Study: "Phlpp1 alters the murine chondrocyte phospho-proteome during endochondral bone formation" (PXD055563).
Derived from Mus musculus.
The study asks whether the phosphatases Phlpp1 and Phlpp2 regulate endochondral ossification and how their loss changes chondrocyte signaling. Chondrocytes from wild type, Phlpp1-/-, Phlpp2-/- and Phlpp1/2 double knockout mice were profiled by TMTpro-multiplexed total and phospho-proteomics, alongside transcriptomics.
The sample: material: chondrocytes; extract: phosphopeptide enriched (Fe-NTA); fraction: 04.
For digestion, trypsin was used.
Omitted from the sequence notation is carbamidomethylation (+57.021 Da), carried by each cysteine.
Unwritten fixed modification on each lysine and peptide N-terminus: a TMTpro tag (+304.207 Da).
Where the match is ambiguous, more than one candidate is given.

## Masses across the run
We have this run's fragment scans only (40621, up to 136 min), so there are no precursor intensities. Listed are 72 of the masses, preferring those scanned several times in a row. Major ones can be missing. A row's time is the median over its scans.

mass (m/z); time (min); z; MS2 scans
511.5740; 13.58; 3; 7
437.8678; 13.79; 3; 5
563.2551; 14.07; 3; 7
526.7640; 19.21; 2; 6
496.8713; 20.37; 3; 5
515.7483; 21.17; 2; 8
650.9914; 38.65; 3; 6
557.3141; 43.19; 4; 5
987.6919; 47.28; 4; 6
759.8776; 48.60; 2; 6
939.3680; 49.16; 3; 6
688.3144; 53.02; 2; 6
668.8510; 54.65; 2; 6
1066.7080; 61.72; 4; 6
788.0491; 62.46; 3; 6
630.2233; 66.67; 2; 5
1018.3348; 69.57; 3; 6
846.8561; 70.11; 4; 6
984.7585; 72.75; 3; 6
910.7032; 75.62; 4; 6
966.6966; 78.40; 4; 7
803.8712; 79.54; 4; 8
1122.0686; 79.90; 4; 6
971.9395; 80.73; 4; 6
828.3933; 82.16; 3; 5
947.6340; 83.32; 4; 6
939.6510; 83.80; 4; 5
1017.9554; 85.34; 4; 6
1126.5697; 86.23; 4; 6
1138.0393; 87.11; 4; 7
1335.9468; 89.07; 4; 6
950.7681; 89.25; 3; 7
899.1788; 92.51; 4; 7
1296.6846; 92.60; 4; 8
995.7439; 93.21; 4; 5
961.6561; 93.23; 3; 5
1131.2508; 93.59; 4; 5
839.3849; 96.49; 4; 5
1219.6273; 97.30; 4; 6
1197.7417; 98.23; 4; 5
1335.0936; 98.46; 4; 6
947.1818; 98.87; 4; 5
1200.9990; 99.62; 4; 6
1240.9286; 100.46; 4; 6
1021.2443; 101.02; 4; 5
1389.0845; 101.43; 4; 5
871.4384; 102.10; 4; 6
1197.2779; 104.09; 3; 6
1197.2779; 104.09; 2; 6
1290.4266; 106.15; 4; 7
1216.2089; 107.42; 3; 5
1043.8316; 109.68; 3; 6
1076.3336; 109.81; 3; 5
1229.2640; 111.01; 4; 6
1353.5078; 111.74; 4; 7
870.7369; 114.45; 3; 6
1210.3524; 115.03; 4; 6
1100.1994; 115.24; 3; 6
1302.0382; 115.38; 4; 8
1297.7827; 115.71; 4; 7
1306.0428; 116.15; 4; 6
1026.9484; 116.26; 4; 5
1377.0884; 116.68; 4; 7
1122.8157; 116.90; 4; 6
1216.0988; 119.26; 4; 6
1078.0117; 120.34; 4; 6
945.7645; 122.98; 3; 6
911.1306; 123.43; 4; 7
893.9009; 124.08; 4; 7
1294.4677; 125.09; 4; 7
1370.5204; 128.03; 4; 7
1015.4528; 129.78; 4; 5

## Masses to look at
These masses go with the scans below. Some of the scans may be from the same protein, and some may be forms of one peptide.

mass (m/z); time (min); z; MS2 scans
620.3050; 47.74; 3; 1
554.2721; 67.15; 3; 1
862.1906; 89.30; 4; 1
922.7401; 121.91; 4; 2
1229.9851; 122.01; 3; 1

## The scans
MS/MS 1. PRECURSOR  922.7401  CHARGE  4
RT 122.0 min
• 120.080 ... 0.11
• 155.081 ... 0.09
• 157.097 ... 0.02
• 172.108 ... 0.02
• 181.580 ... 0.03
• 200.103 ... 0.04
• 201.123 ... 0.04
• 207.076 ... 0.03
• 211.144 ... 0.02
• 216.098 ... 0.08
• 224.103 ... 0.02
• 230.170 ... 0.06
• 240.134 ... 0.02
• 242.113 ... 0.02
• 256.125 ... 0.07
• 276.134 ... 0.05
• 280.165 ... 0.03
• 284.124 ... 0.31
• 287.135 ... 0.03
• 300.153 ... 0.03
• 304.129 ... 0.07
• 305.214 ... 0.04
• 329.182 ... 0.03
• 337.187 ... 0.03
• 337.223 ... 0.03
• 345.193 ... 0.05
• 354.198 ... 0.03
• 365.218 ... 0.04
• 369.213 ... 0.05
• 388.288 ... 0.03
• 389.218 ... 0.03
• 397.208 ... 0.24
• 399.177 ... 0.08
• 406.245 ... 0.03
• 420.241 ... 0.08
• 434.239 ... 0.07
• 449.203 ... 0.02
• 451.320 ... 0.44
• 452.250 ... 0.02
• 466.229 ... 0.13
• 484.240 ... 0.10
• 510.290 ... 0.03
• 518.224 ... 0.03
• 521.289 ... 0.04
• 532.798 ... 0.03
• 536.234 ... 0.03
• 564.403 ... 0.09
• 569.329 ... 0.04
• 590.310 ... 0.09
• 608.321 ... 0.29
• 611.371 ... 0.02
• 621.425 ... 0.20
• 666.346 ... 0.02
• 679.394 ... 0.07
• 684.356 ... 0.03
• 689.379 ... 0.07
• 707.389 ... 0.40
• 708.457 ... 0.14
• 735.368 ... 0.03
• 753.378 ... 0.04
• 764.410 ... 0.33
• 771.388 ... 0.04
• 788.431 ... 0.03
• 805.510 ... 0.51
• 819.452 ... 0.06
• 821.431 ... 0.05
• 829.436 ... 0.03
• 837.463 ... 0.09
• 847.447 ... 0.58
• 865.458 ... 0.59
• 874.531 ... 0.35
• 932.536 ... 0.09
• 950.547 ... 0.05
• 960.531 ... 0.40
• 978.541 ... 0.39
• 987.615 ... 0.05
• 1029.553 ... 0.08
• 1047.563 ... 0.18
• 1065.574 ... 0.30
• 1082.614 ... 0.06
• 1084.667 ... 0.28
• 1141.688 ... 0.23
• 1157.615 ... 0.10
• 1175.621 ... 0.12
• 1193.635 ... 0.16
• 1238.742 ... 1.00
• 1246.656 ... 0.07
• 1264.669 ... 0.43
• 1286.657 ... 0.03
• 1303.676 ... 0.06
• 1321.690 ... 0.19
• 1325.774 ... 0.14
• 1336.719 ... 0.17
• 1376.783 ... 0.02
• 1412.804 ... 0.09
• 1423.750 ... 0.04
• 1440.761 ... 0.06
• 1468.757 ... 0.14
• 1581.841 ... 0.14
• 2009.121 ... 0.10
Peak identities:
120.080,Imm-F
155.081,internal PG
157.097,internal VG
172.108,internal QA-CO
200.103,internal QA
201.123,internal LS
211.144,internal LP
216.098,internal SQ
224.103,internal SPG-H2O
242.113,internal SPG
276.134,internal AGF
284.124,internal PGE
287.135,internal SQA
300.153,internal GEL
305.214,whole tag
329.182,internal LSQ
365.218,internal PGPL
389.218,internal AGFL
397.208,internal LPGE
420.241,b1
451.320,y1
484.240,internal PGELS
521.289,b2
564.403,y2
590.310,b3-H2O
608.321,b3
621.425,y3
679.394,a4
689.379,b4-H2O
707.389,b4
708.457,y4
764.410,b5
805.510,y5
837.463,a6
847.447,b6-H2O
865.458,b6
874.531,y6-H3PO4
950.547,a7
960.531,b7-H2O
978.541,b7
987.615,y7-H3PO4
1047.563,b8-H2O
1065.574,b8
1084.667,y8-H3PO4
1141.688,y9-H3PO4
1175.621,b9-H2O
1193.635,b9
1238.742,y10-H3PO4
1246.656,b10-H2O
1264.669,b10
1303.676,b11-H2O
1321.690,b11
1325.774,y11-H3PO4
1336.719,y10
1412.804,y12-H3PO4
1423.750,y11
1440.761,a12
1468.757,b12
1581.841,b13
2009.121,y18-H3PO4
Sequence: DTSVGTLSQAGFLPGELSLSSPGPLS(ph)PSGIK (prob. 99%)

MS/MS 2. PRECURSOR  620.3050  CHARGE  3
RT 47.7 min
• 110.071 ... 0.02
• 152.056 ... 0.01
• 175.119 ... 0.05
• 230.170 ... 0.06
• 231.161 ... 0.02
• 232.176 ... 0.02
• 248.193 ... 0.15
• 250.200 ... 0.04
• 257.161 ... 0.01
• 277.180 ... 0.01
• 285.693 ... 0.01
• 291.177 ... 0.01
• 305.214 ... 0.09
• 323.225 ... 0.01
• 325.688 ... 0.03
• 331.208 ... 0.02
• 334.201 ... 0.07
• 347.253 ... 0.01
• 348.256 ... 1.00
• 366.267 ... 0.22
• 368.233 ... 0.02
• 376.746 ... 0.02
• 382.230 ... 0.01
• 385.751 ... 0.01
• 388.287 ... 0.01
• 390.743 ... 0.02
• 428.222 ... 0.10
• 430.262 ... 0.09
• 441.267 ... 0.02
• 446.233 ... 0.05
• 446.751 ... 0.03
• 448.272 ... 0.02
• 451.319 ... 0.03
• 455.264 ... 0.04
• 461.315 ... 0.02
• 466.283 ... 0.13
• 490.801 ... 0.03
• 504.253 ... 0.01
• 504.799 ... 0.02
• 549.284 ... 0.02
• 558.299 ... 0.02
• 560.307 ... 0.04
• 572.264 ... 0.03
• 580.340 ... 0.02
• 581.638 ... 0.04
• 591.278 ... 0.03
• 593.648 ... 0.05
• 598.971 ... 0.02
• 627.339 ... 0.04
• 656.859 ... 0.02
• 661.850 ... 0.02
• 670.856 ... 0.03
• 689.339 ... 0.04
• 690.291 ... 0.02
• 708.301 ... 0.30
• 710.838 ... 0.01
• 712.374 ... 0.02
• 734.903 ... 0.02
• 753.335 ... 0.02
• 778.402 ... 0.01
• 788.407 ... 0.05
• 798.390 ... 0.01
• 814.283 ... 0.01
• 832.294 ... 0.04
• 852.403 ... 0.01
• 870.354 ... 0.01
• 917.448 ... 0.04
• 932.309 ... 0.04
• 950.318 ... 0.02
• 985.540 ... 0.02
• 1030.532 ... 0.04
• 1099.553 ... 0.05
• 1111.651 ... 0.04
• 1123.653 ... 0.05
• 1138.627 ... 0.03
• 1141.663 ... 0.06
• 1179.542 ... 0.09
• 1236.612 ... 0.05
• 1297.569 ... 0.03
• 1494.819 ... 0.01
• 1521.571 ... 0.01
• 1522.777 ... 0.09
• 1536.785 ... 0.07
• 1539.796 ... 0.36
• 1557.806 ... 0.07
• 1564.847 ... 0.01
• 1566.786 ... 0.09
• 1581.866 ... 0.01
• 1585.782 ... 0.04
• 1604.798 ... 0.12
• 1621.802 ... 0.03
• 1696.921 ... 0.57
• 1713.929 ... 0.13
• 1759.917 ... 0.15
Peak identities:
110.071,Imm-H
175.119,y1
231.161,b1++
257.161,y2-NH3
291.177,b2-NH3++
305.214,whole tag
334.201,b3-H3PO4++
390.743,b4-H3PO4++
455.264,b5-H3PO4++
461.315,b1
504.253,b5++
504.799,b6-H3PO4++
558.299,y5-CH4SO
598.971,prec-CH4SO+++
627.339,b8-H3PO4++
670.856,b9-H3PO4++
689.339,y6-CH4SO
710.838,b9-H2O++
753.335,y6
788.407,y7-CH4SO
852.403,y7
917.448,y8-CH4SO
1030.532,y9-CH4SO
Sequence: RHS(ph)LEVMNSM(ox)VR (prob. 90%)

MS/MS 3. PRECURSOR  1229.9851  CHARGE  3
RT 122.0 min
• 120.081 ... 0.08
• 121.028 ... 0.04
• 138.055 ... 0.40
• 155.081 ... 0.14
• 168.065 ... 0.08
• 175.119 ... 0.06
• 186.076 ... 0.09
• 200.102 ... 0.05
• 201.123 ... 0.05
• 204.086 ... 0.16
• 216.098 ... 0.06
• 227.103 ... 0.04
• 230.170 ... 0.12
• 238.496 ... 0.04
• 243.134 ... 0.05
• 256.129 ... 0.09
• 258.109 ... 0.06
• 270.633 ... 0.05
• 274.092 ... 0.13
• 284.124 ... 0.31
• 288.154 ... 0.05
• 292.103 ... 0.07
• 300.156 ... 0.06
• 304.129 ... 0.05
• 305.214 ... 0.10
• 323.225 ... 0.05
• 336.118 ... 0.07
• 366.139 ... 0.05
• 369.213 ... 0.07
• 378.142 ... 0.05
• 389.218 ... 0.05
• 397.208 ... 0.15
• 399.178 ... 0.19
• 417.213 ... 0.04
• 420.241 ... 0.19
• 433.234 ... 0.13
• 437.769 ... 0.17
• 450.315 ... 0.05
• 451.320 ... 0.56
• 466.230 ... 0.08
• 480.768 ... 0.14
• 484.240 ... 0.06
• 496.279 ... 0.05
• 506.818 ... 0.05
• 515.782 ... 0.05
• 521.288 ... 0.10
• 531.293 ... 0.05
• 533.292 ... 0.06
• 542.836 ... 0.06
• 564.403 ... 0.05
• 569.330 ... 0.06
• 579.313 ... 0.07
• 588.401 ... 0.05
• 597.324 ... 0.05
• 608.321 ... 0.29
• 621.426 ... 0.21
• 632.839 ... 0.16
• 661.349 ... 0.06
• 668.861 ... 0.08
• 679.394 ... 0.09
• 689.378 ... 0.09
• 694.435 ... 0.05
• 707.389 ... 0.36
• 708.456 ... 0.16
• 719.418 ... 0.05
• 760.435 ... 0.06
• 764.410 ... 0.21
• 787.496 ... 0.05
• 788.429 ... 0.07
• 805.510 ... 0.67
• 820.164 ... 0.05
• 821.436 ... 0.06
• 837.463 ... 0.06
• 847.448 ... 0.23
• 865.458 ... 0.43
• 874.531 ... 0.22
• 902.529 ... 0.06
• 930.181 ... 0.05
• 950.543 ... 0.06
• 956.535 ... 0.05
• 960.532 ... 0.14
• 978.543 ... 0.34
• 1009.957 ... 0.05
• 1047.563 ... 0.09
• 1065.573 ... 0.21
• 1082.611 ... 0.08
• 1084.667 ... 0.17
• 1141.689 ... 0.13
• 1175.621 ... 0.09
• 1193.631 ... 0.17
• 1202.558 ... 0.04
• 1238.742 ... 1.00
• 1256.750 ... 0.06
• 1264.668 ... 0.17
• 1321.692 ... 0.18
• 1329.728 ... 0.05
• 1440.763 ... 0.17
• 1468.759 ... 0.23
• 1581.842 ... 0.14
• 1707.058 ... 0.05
Same neutral mass as scan 1, at another charge and at about the same time. Recurring here: that scan's b11, b12, b13, y1, y2, y3, y4 and y5.
Peak identities:
120.081,Imm-F
155.081,internal PG
200.102,internal QA
201.123,internal LS
216.098,internal SQ
243.134,internal EL
284.124,internal PGE
288.154,internal TSV
300.156,internal GEL
305.214,whole tag
378.142,internal PLS(ph)
389.218,internal AGFL
397.208,internal LPGE
420.241,b1
437.769,y6-H3PO4++
451.320,y1
484.240,internal PGELS
521.288,b2
542.836,y8-H3PO4++
564.403,y2
597.324,internal PGELSL
608.321,b3
621.426,y3
668.861,y10++
679.394,a4
689.378,b4-H2O
707.389,b4
708.456,y4
764.410,b5
787.496,y5-H2O
805.510,y5
837.463,a6
847.448,b6-H2O
865.458,b6
874.531,y6-H3PO4
950.543,a7
956.535,y17-H3PO4++
960.532,b7-H2O
978.543,b7
1047.563,b8-H2O
1065.573,b8
1084.667,y8-H3PO4
1141.689,y9-H3PO4
1175.621,b9-H2O
1193.631,b9
1238.742,y10-H3PO4
1264.668,b10
1321.692,b11
1440.763,a12
1468.759,b12
1581.842,b13
Sequence: DTSVGTLSQAGFLPGELSLSSPGPLS(ph)PSGIK (prob. 99%)

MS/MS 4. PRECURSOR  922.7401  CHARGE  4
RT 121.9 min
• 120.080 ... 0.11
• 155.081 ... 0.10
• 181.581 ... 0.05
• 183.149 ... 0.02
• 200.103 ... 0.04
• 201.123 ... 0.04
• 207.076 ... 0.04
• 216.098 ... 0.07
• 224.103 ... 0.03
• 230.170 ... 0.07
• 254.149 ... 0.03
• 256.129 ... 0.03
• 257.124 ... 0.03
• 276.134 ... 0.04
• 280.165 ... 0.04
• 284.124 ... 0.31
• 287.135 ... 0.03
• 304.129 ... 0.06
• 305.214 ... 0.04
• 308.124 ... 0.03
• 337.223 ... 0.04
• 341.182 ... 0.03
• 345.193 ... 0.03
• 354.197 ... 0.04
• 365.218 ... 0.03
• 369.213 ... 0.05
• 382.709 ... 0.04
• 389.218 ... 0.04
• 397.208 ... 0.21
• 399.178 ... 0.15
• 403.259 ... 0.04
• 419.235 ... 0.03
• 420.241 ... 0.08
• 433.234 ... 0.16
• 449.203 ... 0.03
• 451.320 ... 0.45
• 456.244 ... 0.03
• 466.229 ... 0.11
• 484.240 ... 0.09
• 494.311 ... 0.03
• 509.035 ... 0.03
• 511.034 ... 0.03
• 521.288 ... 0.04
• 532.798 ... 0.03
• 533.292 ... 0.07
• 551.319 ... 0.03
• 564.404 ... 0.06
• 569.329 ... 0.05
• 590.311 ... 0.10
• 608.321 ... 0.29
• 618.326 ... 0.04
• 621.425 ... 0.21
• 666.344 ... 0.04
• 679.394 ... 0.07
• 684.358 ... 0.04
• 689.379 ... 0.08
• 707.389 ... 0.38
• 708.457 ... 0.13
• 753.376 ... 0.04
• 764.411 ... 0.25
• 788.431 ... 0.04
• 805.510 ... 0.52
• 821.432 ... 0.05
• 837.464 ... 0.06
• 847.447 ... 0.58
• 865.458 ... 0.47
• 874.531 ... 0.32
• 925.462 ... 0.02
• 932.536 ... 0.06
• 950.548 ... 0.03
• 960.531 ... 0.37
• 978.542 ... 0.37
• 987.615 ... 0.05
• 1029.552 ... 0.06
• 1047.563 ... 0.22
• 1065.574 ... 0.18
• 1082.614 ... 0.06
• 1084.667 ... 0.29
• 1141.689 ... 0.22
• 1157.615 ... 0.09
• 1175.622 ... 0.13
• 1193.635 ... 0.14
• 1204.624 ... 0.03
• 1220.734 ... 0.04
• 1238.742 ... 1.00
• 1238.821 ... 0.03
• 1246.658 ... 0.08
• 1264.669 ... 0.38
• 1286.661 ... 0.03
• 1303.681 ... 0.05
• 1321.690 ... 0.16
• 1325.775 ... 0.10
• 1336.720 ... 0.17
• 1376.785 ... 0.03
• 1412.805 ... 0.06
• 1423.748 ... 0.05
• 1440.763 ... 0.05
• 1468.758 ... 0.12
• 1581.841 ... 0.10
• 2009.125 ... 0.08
The same precursor as scan 1 and at about the same time. Recurring here: scan 1's b13, y1, y2, y3, y4, y5, y10 and y11.
Peak identities:
120.080,Imm-F
155.081,internal PG
200.103,internal QA
201.123,internal LS
216.098,internal SQ
257.124,internal QAG
276.134,internal AGF
284.124,internal PGE
287.135,internal SQA
305.214,whole tag
365.218,internal PGPL
389.218,internal AGFL
397.208,internal LPGE
403.259,y5++
420.241,b1
451.320,y1
484.240,internal PGELS
494.311,y7-H3PO4++
521.288,b2
564.404,y2
590.311,b3-H2O
608.321,b3
621.425,y3
679.394,a4
689.379,b4-H2O
707.389,b4
708.457,y4
764.411,b5
805.510,y5
837.464,a6
847.447,b6-H2O
865.458,b6
874.531,y6-H3PO4
950.548,a7
960.531,b7-H2O
978.542,b7
987.615,y7-H3PO4
1047.563,b8-H2O
1065.574,b8
1084.667,y8-H3PO4
1141.689,y9-H3PO4
1175.622,b9-H2O
1193.635,b9
1238.742,y10-H3PO4
1246.658,b10-H2O
1264.669,b10
1303.681,b11-H2O
1321.690,b11
1325.775,y11-H3PO4
1336.720,y10
1412.805,y12-H3PO4
1423.748,y11
1440.763,a12
1468.758,b12
1581.841,b13
2009.125,y18-H3PO4
Sequence: DTSVGTLSQAGFLPGELSLSSPGPLS(ph)PSGIK (prob. 99%)

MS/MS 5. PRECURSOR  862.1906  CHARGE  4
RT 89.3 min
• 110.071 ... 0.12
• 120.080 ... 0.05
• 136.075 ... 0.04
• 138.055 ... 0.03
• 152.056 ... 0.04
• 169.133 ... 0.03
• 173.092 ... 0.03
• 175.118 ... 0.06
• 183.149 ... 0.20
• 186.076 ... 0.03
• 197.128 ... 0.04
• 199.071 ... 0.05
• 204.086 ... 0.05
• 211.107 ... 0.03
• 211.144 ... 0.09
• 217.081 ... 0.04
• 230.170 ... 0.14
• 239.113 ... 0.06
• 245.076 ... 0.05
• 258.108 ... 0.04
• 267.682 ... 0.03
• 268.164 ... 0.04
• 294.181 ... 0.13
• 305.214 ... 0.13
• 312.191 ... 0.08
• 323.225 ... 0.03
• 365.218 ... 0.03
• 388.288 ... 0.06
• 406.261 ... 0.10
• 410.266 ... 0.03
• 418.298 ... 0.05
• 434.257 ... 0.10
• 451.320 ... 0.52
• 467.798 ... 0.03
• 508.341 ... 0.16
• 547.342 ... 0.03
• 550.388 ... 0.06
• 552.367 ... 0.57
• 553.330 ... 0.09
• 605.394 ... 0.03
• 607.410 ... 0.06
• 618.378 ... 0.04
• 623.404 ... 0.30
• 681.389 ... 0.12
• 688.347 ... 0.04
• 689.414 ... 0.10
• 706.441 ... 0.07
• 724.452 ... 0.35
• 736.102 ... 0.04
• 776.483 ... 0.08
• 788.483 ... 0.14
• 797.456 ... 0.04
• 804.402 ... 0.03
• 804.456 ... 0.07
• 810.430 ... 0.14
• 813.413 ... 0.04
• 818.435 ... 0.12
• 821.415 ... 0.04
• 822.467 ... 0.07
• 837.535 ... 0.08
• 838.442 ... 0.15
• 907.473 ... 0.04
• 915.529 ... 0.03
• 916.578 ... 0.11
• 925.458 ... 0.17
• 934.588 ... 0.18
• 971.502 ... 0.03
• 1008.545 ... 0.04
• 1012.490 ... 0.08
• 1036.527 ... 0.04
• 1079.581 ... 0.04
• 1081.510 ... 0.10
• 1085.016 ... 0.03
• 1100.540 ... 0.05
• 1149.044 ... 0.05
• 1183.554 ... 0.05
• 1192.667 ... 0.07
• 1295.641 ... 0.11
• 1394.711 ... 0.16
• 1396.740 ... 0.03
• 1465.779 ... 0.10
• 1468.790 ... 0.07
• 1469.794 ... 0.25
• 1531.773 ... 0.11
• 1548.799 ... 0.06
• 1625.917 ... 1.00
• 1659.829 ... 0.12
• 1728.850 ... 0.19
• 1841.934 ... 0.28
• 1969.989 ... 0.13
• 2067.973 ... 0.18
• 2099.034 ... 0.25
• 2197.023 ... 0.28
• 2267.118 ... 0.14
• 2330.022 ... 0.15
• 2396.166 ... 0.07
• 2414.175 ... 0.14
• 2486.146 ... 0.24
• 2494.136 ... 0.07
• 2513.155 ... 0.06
Peak identities:
110.071,Imm-H
120.080,Imm-F
169.133,internal PV-CO
173.092,internal TA
183.149,internal PL-CO
197.128,internal PV
199.071,internal SE-H2O
211.144,internal PL
217.081,internal SE
245.076,internal ED
258.108,internal QE
267.682,y2-H2O++
294.181,internal PLT-H2O
305.214,whole tag
312.191,internal PLT
406.261,b1
410.266,y5-H2O++
451.320,y1
467.798,y6++
552.367,y2
553.330,b2
605.394,y3-H2O
623.404,y3
681.389,b3
706.441,y4-H2O
724.452,y4
810.430,b4
821.415,b12-H2O++
837.535,y5
916.578,y6-H2O
925.458,b5
934.588,y6
1012.490,b6
1081.510,b7-H2O
1183.554,b18-NH3++
1295.641,b9
1394.711,b10
1531.773,b11
1659.829,b12
1728.850,b13-H3PO4
1841.934,b14-H3PO4
1969.989,b15-H3PO4
2067.973,b15
2099.034,b16-H3PO4
2197.023,b16
2414.175,b19-H3PO4
2494.136,b19-H2O
Sequence: TFQEDSSPVVHQS(ph)LQEVSEPLTATK (prob. 90%); TFQEDSSPVVHQSLQEVS(ph)EPLTATK (prob. 10%)
Too few site-determining ions to place the modification firmly.

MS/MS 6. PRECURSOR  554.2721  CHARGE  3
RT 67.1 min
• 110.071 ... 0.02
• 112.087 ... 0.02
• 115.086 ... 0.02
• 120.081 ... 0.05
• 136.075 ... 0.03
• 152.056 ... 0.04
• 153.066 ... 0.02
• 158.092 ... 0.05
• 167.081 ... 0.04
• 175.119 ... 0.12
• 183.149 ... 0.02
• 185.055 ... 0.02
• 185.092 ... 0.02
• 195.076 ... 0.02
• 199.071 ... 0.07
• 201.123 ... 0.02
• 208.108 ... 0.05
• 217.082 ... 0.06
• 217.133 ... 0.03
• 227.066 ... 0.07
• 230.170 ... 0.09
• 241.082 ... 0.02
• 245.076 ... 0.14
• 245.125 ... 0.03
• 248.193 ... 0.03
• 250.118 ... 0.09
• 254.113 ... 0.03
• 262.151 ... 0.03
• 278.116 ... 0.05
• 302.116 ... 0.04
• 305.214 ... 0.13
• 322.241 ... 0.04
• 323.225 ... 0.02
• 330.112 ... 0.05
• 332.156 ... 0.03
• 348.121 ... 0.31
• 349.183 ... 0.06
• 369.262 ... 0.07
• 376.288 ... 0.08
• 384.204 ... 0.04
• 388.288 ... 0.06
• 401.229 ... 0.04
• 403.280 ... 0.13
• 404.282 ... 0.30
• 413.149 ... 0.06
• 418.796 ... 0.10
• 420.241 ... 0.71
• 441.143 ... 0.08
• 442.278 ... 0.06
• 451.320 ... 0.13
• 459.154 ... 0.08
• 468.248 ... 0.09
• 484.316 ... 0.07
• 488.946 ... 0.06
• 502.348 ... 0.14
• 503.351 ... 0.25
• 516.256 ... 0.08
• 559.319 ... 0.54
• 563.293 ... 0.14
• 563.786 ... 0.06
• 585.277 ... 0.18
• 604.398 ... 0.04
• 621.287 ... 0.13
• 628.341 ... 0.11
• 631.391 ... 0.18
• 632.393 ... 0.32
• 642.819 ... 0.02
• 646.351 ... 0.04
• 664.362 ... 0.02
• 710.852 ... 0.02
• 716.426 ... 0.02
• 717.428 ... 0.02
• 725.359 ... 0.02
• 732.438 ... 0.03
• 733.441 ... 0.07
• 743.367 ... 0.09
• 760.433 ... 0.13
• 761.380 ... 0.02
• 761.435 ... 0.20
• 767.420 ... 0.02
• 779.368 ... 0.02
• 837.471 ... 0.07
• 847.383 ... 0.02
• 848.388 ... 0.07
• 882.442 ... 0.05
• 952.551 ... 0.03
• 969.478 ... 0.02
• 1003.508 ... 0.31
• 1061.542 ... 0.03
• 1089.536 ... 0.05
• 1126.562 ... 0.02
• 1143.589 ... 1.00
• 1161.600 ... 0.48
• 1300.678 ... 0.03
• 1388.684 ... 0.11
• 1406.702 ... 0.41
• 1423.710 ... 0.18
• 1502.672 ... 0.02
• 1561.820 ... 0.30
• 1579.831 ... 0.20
Peak identities:
112.087,Imm-R-NH3
120.081,Imm-F
158.092,y1-NH3
175.119,y1
245.125,y2-NH3
262.151,y2
305.214,whole tag
332.156,y3-NH3
349.183,y3
401.229,internal PFR
420.241,b1
468.248,b5++
516.256,internal PFRD
559.319,y5
621.287,y10++
628.341,y6-H3PO4
646.351,b3-H2O
664.362,b3
743.367,y7-H3PO4
1143.589,y10-H3PO4
Sequence: DPFRDS(ph)PLSSR (prob. 99%)

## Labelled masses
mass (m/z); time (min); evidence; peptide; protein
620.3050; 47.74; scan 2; RHS(ph)LEVMNSM(ox)VR; Ptpn14
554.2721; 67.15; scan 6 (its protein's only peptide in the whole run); DPFRDS(ph)PLSSR; Hspb8 (rests on one peptide)
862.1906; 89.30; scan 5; TFQEDSSPVVHQS(ph)LQEVSEPLTATK (site uncertain); Ptpn14
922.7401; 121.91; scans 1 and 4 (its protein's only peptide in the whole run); DTSVGTLSQAGFLPGELSLSSPGPLS(ph)PSGIK; Tcf3 (rests on one peptide)
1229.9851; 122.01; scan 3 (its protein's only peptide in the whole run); DTSVGTLSQAGFLPGELSLSSPGPLS(ph)PSGIK; Tcf3 (rests on one peptide)

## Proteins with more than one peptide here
- Scans 2 and 5: 2 peptides of Tyrosine-protein phosphatase non-receptor type 14 (Ptpn14, Q62130). These scans cover residues 608-632 and 644-655 of its 1189 residues.